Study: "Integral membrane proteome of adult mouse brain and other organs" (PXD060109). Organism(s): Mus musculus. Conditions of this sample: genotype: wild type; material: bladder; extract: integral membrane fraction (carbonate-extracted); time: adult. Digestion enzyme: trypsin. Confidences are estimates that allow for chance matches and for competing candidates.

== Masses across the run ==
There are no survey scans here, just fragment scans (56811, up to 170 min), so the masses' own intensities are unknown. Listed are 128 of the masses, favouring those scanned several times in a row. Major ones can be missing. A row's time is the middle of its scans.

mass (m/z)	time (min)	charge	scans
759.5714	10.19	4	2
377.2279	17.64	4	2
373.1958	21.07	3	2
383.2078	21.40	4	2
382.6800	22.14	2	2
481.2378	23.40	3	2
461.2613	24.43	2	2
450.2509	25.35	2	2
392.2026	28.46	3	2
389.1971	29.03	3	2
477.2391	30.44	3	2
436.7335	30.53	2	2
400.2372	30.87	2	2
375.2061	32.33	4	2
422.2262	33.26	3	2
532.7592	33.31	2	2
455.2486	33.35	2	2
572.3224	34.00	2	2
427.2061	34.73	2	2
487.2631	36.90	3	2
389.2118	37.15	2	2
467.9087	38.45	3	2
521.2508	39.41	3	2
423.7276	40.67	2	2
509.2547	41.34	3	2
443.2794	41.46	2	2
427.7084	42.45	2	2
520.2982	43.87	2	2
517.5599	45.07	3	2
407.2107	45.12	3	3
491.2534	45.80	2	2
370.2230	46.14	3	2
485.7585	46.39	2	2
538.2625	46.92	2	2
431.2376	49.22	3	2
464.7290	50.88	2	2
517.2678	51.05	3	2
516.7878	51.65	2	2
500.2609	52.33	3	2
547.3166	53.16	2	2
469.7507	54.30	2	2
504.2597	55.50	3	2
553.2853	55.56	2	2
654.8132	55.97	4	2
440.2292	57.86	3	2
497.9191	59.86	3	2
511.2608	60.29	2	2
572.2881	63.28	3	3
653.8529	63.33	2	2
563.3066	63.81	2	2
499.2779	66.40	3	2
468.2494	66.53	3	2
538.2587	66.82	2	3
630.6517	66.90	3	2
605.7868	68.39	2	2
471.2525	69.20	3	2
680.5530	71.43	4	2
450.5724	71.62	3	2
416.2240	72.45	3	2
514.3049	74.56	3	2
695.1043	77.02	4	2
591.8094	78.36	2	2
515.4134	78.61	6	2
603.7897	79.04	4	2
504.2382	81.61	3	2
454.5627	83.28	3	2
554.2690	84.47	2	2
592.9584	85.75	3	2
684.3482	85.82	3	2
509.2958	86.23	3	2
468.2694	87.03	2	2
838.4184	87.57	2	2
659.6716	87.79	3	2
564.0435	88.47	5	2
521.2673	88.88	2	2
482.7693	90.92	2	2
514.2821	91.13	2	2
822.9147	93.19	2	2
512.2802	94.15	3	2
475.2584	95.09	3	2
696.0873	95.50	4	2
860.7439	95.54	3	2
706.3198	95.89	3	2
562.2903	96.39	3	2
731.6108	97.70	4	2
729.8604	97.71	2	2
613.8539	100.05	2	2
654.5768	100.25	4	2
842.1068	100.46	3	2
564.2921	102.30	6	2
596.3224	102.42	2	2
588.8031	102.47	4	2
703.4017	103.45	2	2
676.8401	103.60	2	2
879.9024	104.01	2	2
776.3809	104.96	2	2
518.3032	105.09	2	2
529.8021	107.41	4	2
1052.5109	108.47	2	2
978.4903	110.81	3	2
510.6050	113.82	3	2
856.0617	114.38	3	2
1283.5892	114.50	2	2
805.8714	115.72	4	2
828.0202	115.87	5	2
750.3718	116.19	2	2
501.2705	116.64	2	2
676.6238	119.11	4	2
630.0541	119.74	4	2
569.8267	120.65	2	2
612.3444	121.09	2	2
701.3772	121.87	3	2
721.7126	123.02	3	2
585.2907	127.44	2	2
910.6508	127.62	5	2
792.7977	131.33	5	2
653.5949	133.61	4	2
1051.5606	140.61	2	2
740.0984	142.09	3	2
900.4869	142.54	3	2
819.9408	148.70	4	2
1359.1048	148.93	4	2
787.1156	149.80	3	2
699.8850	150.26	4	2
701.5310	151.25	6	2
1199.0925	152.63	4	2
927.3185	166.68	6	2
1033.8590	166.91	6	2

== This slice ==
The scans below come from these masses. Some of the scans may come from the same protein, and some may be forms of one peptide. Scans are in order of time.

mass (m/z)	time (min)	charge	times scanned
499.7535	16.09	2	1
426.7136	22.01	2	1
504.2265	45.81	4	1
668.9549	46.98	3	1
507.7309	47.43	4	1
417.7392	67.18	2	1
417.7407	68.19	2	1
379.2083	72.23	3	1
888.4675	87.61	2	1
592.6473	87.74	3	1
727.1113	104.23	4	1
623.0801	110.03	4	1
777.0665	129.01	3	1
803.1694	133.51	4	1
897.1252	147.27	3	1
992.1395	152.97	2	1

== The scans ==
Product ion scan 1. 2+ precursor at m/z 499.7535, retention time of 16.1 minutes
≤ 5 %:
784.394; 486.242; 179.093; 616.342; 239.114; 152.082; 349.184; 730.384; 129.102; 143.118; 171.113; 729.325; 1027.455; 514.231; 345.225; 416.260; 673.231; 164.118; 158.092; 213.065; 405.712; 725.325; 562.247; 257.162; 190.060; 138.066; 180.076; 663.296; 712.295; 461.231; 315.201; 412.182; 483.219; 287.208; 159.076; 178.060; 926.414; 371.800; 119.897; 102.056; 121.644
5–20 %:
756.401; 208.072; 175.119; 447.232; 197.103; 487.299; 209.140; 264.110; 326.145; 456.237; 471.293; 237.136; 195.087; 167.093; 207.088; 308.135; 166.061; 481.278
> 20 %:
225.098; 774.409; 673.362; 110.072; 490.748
Annotated peaks:
175.119: y1 +R
345.225: y3 +AV
416.260: y4 +A
487.299: y5 +A
616.342: y6 +E
673.362: y7 +G
774.409: y8 +T
456.237: y9++ +H
225.098: b2 +SH
326.145: b3 +T
725.325: b8
158.092: y1-NH3
257.162: y2-NH3
756.401: y8-H2O
447.232: y9-H2O++
207.088: b2-H2O
308.135: b3-H2O
197.103: a2
490.748: prec-H2O++
143.118: int(AV-CO)
159.076: int(TG)
171.113: int(AV)
239.114: int(HT)
102.056: Imm-E
110.072: Imm-H
Peptide: SHTGEAAAVR
Est. probability: 99%
Could also be: none found

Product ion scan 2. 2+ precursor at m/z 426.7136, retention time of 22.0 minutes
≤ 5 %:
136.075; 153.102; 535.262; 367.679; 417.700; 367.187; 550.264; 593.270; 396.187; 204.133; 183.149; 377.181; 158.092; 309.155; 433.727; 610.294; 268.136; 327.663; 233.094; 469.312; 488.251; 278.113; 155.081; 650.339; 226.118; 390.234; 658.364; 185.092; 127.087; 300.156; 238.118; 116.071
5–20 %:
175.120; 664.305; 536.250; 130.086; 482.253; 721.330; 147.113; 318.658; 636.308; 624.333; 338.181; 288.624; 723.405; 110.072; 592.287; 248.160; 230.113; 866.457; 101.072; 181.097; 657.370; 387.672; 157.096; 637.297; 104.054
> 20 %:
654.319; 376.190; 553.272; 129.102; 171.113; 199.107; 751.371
Annotated peaks:
175.120: y1 +R
338.181: y2 +Y
553.272: y4 +QS
654.319: y5 +T
327.663: y5++
751.371: y6 +P
376.190: y6++
199.107: b2 +TP
300.156: b3 +T
158.092: y1-NH3
535.262: y4-H2O
536.250: y4-NH3
268.136: y4-H2O++
636.308: y5-H2O
637.297: y5-NH3
318.658: y5-H2O++
367.187: y6-H2O++
367.679: y6-NH3++
181.097: b2-H2O
171.113: a2
230.113: int(TQ)
101.072: Imm-Q
136.075: Imm-Y
Peptide: TPTQSYR
Est. probability: 99%
Could also be: none found

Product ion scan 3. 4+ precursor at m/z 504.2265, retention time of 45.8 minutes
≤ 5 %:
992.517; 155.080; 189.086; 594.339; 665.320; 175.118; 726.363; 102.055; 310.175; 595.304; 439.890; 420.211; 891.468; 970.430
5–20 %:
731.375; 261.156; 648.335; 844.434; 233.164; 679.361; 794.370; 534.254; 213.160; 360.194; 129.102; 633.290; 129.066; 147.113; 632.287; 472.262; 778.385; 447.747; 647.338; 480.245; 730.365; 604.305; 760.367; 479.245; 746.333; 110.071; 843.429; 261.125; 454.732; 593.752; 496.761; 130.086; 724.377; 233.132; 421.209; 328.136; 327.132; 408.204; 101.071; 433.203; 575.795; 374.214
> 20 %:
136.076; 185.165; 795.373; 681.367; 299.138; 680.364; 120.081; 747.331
Annotated peaks:
147.113: y1 +K
310.175: y2 +Y
726.363: y5 +C[Carbamidomethyl]KQ
970.430: y7 +DE
593.752: y9++ +SE
665.320: b6
129.102: y1-H2O
130.086: y1-NH3
421.209: y3-NH3
101.071: Imm-Q
102.055: Imm-E
110.071: Imm-H
136.076: Imm-Y
Peptide: IIHEDGYSEDEC[Carbamidomethyl]KQYK
Est. probability: 90%
Could also be: none found

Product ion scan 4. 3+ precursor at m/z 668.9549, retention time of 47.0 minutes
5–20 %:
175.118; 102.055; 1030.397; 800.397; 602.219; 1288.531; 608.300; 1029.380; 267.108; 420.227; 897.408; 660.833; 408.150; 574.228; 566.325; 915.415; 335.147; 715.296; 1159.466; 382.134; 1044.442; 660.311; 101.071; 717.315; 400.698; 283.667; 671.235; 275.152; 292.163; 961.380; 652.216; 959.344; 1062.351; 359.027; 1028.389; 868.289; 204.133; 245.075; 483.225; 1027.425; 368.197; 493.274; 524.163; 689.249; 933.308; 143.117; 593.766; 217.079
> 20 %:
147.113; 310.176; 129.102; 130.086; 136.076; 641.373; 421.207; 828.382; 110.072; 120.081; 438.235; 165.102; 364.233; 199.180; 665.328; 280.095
Against scan 3, the neutral mass is about 9.03 Da lighter. Recurring here: that scan's b6, y1 and y2. Shifted by that mass: that scan's y5 to 717.315, y7 to 961.380.
Annotated peaks:
147.113: y1 +K
310.176: y2 +Y
438.235: y3 +Q
566.325: y4 +K
283.667: y4++
717.315: y5 +C[Trioxidation]
961.380: y7 +DE
364.233: b3 +IIH
493.274: b4 +E
608.300: b5 +D
665.328: b6 +G
828.382: b7 +Y
915.415: b8 +S
1044.442: b9 +E
1288.531: b11 +DE
129.102: y1-H2O
130.086: y1-NH3
292.163: y2-H2O
421.207: y3-NH3
275.152: y4-NH3++
1159.466: y9-H2O
897.408: b8-H2O
199.180: a2
217.079: int(SE)
245.075: int(ED)
267.108: int(HE)
280.095: int(C[Trioxidation]K)
382.134: int(HED)
408.150: int(C[Trioxidation]KQ)
524.163: int(DEC[Trioxidation]K)
101.071: Imm-Q
102.055: Imm-E
110.072: Imm-H
136.076: Imm-Y
Peptide: IIHEDGYSEDEC[Trioxidation]KQYK
Est. probability: 90%
Could also be: none found

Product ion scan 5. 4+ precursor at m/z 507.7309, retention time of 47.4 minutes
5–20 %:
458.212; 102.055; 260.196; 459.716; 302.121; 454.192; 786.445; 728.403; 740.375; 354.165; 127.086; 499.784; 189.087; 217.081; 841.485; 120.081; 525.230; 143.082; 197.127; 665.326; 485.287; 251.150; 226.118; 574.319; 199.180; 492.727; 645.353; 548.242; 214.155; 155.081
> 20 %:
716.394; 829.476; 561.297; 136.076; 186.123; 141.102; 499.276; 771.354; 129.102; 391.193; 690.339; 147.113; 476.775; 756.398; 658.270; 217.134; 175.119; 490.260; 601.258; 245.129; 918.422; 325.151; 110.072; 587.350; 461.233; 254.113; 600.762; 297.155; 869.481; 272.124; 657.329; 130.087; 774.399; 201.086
Annotated peaks:
147.113: y1 +K
740.375: y5
492.727: y7++ +DE
600.762: y9++ +SE
665.326: b6
458.212: b8++ +YS
129.102: y1-H2O
130.087: y1-NH3
548.242: y8-H2O++
199.180: a2
102.055: Imm-E
110.072: Imm-H
136.076: Imm-Y
601.258: y9++ M+1
Peptide: IIHEDGYSEDEC[Carbamidomethyl]K[Methyl]QYK
Est. probability: 35%
Could also be: none found

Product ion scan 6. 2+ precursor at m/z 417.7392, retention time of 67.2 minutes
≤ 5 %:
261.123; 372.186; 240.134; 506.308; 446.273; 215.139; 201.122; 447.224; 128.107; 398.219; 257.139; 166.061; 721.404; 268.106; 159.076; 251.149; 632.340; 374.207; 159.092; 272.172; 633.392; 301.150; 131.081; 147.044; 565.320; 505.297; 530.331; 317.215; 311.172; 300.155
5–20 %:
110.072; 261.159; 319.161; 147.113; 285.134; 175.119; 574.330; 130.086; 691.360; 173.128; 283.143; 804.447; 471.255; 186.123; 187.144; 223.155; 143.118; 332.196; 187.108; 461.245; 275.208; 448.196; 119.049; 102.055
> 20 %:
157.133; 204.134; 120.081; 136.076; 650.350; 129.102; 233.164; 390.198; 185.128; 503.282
Annotated peaks:
147.113: y1 +K
204.134: y2 +G
319.161: y3 +D
390.198: y4 +A
503.282: y5 +L
650.350: y6 +F
185.128: b2 +AI
332.196: b3 +F
129.102: y1-H2O
130.086: y1-NH3
186.123: y2-H2O
187.108: y2-NH3
301.150: y3-H2O
372.186: y4-H2O
632.340: y6-H2O
157.133: a2
233.164: int(IF-CO)
261.159: int(IF)
300.155: int(LAD)
447.224: int(FLAD)
120.081: Imm-F
Peptide: AIFLADGK
Est. probability: 95%
Could also be: none found

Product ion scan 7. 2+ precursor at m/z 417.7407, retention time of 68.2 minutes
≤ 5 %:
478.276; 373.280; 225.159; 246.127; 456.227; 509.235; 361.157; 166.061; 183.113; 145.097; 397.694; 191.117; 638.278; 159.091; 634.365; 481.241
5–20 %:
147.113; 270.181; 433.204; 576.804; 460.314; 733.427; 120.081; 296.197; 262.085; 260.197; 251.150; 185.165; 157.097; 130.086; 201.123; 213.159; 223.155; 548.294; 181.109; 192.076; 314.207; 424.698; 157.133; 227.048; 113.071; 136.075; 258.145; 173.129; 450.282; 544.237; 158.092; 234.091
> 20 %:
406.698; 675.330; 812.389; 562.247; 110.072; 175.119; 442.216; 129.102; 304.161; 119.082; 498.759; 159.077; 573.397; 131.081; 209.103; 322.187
Annotated peaks:
147.113: y1 +K
260.197: y2 +I
373.280: y3 +L
460.314: y4 +S
573.397: y5 +L
733.427: y6 +C[Carbamidomethyl]
262.085: b2 +TC[Carbamidomethyl]
129.102: y1-H2O
130.086: y1-NH3
234.091: a2
Peptide: TC[Carbamidomethyl]LSLIK
Est. probability: 90%
Could also be: none found
Another precursor seems to contribute: TGVLAHLEEER, 3+, precursor 418.55. Ions: b2 159.077, y1 175.119, b3 258.145, y2 304.161, y3 433.204, y4 562.247, y5 675.330, y6 812.389

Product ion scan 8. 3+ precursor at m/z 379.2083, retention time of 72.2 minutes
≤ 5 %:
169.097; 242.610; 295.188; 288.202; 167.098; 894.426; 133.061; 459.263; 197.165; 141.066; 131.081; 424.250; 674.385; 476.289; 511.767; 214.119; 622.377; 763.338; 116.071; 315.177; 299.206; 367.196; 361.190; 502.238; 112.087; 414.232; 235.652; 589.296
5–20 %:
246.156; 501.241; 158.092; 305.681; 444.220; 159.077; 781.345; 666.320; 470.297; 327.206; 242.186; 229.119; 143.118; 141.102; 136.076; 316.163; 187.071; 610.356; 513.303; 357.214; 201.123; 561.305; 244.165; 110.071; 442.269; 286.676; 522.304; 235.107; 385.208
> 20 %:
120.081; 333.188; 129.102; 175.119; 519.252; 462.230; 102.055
Annotated peaks:
175.119: y1 +R
246.156: y2 +A
333.188: y3 +S
167.098: y3++
462.230: y4 +E
519.252: y5 +G
666.320: y6 +F
781.345: y7 +D
894.426: y8 +I
511.767: y9++ +K
242.186: b2 +LK
470.297: b4 +ID
235.652: b4++
674.385: b6 +FG
158.092: y1-NH3
315.177: y3-H2O
316.163: y3-NH3
444.220: y4-H2O
501.241: y5-H2O
763.338: y7-H2O
131.081: int(SA-CO)
141.066: int(SA-H2O)
159.077: int(SA)
187.071: int(GE)
201.123: int(ID-CO)
229.119: int(ID)
357.214: int(KID)
102.055: Imm-E
112.087: Imm-R-NH3
120.081: Imm-F
Peptide: LKIDFGESAR
Est. probability: 99%
Could also be: none found

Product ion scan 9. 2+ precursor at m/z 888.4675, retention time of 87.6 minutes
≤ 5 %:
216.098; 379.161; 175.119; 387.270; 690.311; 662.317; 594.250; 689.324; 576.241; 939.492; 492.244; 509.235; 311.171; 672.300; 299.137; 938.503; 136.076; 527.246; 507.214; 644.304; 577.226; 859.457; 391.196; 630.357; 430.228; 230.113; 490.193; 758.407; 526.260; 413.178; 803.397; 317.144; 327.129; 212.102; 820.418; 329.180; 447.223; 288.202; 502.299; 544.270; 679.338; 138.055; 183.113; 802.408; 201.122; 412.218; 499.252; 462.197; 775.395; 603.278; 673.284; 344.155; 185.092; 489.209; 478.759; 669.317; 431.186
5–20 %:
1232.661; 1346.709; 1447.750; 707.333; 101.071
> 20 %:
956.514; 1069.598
Annotated peaks:
175.119: y1 +R
288.202: y2 +L
387.270: y3 +V
502.299: y4 +D
630.357: y5 +Q
758.407: y6 +Q
859.457: y7 +T
956.514: y8 +P
478.759: y8++
1069.598: y9 +I
1232.661: y10 +Y
1346.709: y11 +N
1447.750: y12 +T
201.122: b2 +IS
329.180: b3 +Q
430.228: b4 +T
544.270: b5 +N
707.333: b6 +Y
820.418: b7 +I
938.503: y8-H2O
939.492: y8-NH3
183.113: b2-H2O
311.171: b3-H2O
412.218: b4-H2O
526.260: b5-H2O
527.246: b5-NH3
689.324: b6-H2O
690.311: b6-NH3
802.408: b7-H2O
803.397: b7-NH3
679.338: a6
212.102: int(QT-H2O)
216.098: int(SQ)
230.113: int(QT)
317.144: int(SQT)
344.155: int(QTN)
379.161: int(TNY)
391.196: int(NYI)
431.186: int(SQTN)
492.244: int(TNYI)
669.317: int(PTQQDV)
101.071: Imm-Q
136.076: Imm-Y
Peptide: ISQTNYIPTQQDVLR
Est. probability: 99%
Could also be: none found

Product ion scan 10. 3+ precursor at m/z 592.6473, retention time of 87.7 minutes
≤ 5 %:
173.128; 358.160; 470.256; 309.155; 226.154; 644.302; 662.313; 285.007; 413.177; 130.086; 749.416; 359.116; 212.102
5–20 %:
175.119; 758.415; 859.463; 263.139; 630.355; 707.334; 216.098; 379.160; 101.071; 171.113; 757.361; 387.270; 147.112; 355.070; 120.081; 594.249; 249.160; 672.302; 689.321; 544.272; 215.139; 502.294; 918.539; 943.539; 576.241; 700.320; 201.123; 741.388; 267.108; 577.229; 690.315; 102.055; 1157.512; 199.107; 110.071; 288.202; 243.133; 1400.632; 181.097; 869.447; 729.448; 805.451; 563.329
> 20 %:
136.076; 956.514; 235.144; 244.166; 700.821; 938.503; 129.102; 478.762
The same neutral mass as scan 9, at another charge and at about the same time. The peaks in common include that scan's y2, y3, y4, y5, y6, y7, y8 and y8++.
Annotated peaks:
175.119: y1 +R
288.202: y2 +L
387.270: y3 +V
502.294: y4 +D
630.355: y5 +Q
758.415: y6 +Q
859.463: y7 +T
956.514: y8 +P
478.762: y8++
201.123: b2 +IS
544.272: b5 +QTN
707.334: b6 +Y
741.388: y6-NH3
938.503: y8-H2O
689.321: b6-H2O
173.128: a2
171.113: int(PT-CO)
181.097: int(PT-H2O)
199.107: int(PT)
216.098: int(SQ)
379.160: int(TNY)
101.071: Imm-Q
136.076: Imm-Y
Peptide: ISQTNYIPTQQDVLR
Est. probability: 99%
Could also be: none found

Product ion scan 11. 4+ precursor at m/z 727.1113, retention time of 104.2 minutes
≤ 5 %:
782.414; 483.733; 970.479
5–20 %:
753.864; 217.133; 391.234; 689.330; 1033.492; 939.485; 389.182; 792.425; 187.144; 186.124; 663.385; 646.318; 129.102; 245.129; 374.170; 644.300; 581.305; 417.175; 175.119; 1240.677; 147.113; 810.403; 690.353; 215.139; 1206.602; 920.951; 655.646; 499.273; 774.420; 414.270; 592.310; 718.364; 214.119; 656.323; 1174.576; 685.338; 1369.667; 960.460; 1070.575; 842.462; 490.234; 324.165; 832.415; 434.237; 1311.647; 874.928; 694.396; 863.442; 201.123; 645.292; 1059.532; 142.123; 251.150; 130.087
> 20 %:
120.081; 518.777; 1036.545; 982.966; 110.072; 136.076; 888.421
Annotated peaks:
175.119: y1 +R
490.234: y5
690.353: y7 +TV
1174.576: y12
1311.647: y13 +H
656.323: y13++
863.442: y17++
920.951: y18++ +D
970.479: y19++ +V
483.733: b10++
324.165: a3
110.072: Imm-H
Peptide: HVDKGTAEGAVDAMLVHGQDAITVSNGGR
Est. probability: 90%
Could also be: none found
Another precursor seems to contribute: ITSEELHYFVQNHFTSAR, 3+, precursor 727.02. Ions: b2 215.139, y4 434.237, y5 581.305, y6 718.364, b7 810.403, y8 960.460, y9 1059.532, y10 1206.602, y11 1369.667

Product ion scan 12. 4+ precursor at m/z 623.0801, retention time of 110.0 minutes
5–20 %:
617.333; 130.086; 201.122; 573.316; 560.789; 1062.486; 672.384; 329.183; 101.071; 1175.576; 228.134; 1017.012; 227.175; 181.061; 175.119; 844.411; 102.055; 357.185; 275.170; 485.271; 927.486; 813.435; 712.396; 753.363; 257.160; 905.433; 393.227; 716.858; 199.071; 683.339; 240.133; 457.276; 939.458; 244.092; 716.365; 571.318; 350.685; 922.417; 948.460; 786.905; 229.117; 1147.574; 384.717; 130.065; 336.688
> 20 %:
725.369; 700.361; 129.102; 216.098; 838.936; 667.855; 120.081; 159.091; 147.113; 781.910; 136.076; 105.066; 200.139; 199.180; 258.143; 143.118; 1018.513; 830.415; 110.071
Annotated peaks:
147.113: y1 +K
275.170: y2 +Q
560.789: y9++
617.333: y10++ +L
667.855: y11++ +T
725.369: y12++ +D
781.910: y13++ +I
838.936: y14++ +N
1017.012: y17++ +NEI
216.098: b2 +SQ
329.183: b3 +I
457.276: b4 +K
571.318: b5 +N
700.361: b6 +E
350.685: b6++
927.486: b8 +IN
129.102: y1-H2O
130.086: y1-NH3
257.160: y2-H2O
258.143: y2-NH3
485.271: y4-NH3
716.365: y12-H2O++
716.858: y12-NH3++
830.415: y14-NH3++
199.071: b2-NH3
683.339: b6-NH3
200.139: int(IN-CO)
201.122: int(ID-CO)
228.134: int(IN)
229.117: int(ID)
244.092: int(NE)
101.071: Imm-Q
102.055: Imm-E
120.081: Imm-F
Peptide: SQIKNEINIDTLARDEFNLQK
Est. probability: 99%
Could also be: none found

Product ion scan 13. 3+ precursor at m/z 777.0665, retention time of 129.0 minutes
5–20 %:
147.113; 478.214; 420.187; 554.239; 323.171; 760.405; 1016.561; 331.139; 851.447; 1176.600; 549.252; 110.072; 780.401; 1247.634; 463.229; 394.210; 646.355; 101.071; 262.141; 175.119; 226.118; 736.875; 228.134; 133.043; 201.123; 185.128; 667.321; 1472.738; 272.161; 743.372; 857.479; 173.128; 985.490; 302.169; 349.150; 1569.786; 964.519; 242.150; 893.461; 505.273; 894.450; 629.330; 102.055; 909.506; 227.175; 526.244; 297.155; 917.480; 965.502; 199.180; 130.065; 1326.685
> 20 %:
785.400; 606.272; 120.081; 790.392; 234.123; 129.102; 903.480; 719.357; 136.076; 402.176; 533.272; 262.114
Annotated peaks:
147.113: y1 +K
262.141: y2 +D
478.214: y4 +SE
549.252: y5 +A
606.272: y6 +G
719.357: y7 +I
790.392: y8 +A
903.480: y9 +L
1016.561: y10 +I
1176.600: y11 +C[Carbamidomethyl]
1247.634: y12 +A
1472.738: y14 +PQ
736.875: y14++
1569.786: y15 +P
785.400: y15++
349.150: b3 +NFS
420.187: b4 +A
533.272: b5 +I
646.355: b6 +I
760.405: b7 +N
129.102: y1-H2O
331.139: b3-H2O
402.176: b4-H2O
629.330: b6-NH3
743.372: b7-NH3
234.123: a2
505.273: a5
185.128: int(AI)
199.180: int(II-CO)
226.118: int(PQ)
227.175: int(II)
228.134: int(IN)
242.150: int(AIG)
272.161: int(SAI)
297.155: int(PQA)
323.171: int(PPQ)
394.210: int(PPQA)
554.239: int(PPQAC[Carbamidomethyl])
667.321: int(PPQAC[Carbamidomethyl]I)
101.071: Imm-Q
102.055: Imm-E
120.081: Imm-F
133.043: Imm-C(cam)
Peptide: NFSAIINPPQAC[Carbamidomethyl]ILAIGASEDK
Est. probability: 99%
Could also be: none found

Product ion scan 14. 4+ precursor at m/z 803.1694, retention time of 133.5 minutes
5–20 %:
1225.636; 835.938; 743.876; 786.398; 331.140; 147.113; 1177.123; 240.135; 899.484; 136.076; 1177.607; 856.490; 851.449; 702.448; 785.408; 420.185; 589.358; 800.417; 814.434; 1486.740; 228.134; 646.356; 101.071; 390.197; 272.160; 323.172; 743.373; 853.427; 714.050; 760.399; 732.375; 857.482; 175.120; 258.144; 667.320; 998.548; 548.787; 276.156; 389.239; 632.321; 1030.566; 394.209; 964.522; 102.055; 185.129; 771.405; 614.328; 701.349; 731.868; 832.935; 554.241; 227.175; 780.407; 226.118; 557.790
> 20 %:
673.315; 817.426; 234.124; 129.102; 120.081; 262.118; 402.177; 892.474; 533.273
Against scan 13, this peptide measures about 880.47 Da heavier. Shared peaks include scan 13's b4, b5, b6, b7 and y1. Moved by the same mass, divided by the ion's charge: that scan's y6 to 1486.740 (y14 here), y15++ to 1225.636 (y23++ here).
Annotated peaks:
147.113: y1 +K
276.156: y2 +E
390.197: y3 +N
673.315: y6 +PAD
786.398: y7 +I
899.484: y8 +L
1486.740: y14
743.876: y14++
800.417: y15++ +I
835.938: y16++ +A
892.474: y17++ +L
1225.636: y23++
817.426: y23+++
262.118: b2 +NF
420.185: b4 +SA
533.273: b5 +I
646.356: b6 +I
760.399: b7 +N
129.102: y1-H2O
258.144: y2-H2O
331.140: b3-H2O
402.177: b4-H2O
743.373: b7-NH3
234.124: a2
185.129: int(AI)
226.118: int(PQ)
227.175: int(II)
228.134: int(IN)
272.160: int(SAI)
323.172: int(PPQ)
394.209: int(PPQA)
554.241: int(PPQAC[Carbamidomethyl])
667.320: int(PPQAC[Carbamidomethyl]I)
101.071: Imm-Q
102.055: Imm-E
120.081: Imm-F
Peptide: NFSAIINPPQAC[Carbamidomethyl]ILAIGASEDKLIPADNEK
Est. probability: 99%
Could also be: none found

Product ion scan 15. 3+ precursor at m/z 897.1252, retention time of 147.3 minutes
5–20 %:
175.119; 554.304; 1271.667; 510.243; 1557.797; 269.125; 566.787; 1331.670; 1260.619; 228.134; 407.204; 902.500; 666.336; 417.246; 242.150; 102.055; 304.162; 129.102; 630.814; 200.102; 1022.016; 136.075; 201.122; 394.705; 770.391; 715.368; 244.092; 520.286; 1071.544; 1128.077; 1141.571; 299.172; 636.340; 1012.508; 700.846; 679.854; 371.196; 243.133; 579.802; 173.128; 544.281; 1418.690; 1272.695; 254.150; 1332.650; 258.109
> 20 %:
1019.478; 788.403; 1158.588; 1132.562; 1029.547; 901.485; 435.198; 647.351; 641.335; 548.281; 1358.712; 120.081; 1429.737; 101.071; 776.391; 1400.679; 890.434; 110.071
Annotated peaks:
175.119: y1 +R
304.162: y2 +E
417.246: y3 +L
554.304: y4 +H
641.335: y5 +S
788.403: y6 +F
394.705: y6++
901.485: y7 +I
1029.547: y8 +Q
1158.588: y9 +E
579.802: y9++
1271.667: y10 +I
636.340: y10++
1358.712: y11 +S
679.854: y11++
1429.737: y12 +A
715.368: y12++
1557.797: y13 +Q
1022.016: y17++
1071.544: y18++ +V
1128.077: y19++ +L
435.198: b4
548.281: b5 +L
647.351: b6 +V
776.391: b7 +E
890.434: b8 +N
1019.478: b9 +E
510.243: b9++
1132.562: b10 +I
566.787: b10++
1260.619: b11 +Q
630.814: b11++
1331.670: b12 +A
666.336: b12++
1418.690: b13 +S
770.391: y6-H2O
1141.571: y9-NH3
1400.679: b13-H2O
700.846: b13-H2O++
407.204: a4
520.286: a5
173.128: int(SI-CO)
200.102: int(QA)
201.122: int(SI)
242.150: int(IQ)
243.133: int(EI)
244.092: int(EN)
258.109: int(EQ)
101.071: Imm-Q
102.055: Imm-E
110.071: Imm-H
120.081: Imm-F
Peptide: [Gln->pyro-Glu]-QSVHLVENEIQASIEQIFSHLER
Est. probability: 99%
Could also be: none found

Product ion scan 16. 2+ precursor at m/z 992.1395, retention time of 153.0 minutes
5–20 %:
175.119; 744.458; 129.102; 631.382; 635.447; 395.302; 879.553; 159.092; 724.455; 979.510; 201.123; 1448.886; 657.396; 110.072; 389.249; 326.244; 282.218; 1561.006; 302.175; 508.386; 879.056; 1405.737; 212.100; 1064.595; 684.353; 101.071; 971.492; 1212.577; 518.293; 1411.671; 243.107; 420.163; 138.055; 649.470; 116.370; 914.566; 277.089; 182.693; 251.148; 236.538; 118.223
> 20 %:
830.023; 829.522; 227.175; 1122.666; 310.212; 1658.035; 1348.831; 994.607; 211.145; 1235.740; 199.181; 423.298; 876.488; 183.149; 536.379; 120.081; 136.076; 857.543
Annotated peaks:
175.119: y1 +R
389.249: y3 +LT
518.293: y4 +E
631.382: y5 +L
744.458: y6 +L
857.543: y7 +L
994.607: y8 +H
1122.666: y9 +Q
1235.740: y10 +L
1348.831: y11 +L
724.455: y12++ +V
1561.006: y13 +L
1658.035: y14 +P
829.522: y14++
879.056: y15++ +V
227.175: b2 +LL
326.244: b3 +V
423.298: b4 +P
536.379: b5 +L
635.447: b6 +V
199.181: a2
395.302: a4
508.386: a5
183.149: int(PL-CO)
211.145: int(PL)
251.148: int(HL)
310.212: int(LVP)
101.071: Imm-Q
110.072: Imm-H
830.023: y14++ M+1
879.553: y15++ M+1
Peptide: LLVPLVLLQHLLLELTR
Est. probability: 99%
Could also be: none found

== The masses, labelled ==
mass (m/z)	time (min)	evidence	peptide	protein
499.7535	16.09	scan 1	SHTGEAAAVR	Bcl2l13
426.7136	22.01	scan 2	TPTQSYR	Fam162a
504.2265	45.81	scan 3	IIHEDGYSEDEC[Carbamidomethyl]KQYK	Gnai3
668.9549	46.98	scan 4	IIHEDGYSEDEC[Trioxidation]KQYK	Gnai3
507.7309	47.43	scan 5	IIHEDGYSEDEC[Carbamidomethyl]K[Methyl]QYK (only a guess)	Gnai3, if the peptide is right
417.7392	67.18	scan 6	AIFLADGK	Coro1b
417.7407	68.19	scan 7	TC[Carbamidomethyl]LSLIK	Tspan8
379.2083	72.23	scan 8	LKIDFGESAR	Gnai3
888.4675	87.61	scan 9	ISQTNYIPTQQDVLR	Gnai3
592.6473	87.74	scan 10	ISQTNYIPTQQDVLR	Gnai3
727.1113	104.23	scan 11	HVDKGTAEGAVDAMLVHGQDAITVSNGGR	Emc1
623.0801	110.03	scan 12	SQIKNEINIDTLARDEFNLQK	Emc1
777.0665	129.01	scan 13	NFSAIINPPQAC[Carbamidomethyl]ILAIGASEDK	Dlat
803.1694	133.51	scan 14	NFSAIINPPQAC[Carbamidomethyl]ILAIGASEDKLIPADNEK	Dlat
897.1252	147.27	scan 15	[Gln->pyro-Glu]-QSVHLVENEIQASIEQIFSHLER	Gosr2
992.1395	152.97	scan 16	LLVPLVLLQHLLLELTR	Bcl2l13

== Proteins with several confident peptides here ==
- Scans 1 and 16: 2 peptides of Bcl-2-like protein 13 (Bcl2l13, P59017). These scans cover residues 150-166 and 387-396 of its 434 residues.
- Scans 3, 4, 8, 9 and 10: 3 peptides of Guanine nucleotide-binding protein G(i) subunit alpha-3 (Gnai3, Q9DC51). These scans cover residues 55-70, 91-100 and 162-176 of its 354 residues. Scan 5 may belong here too.
- Scans 11 and 12: 2 peptides of ER membrane protein complex subunit 1 (Emc1, Q8C7X2). These scans cover residues 78-106 and 518-538 of its 997 residues.
- Scans 13 and 14: 2 peptides of Dihydrolipoyllysine-residue acetyltransferase component of pyruvate dehydrogenase complex, mitochondrial (Dlat, Q8BMF4). These scans cover residues 570-599 of its 642 residues.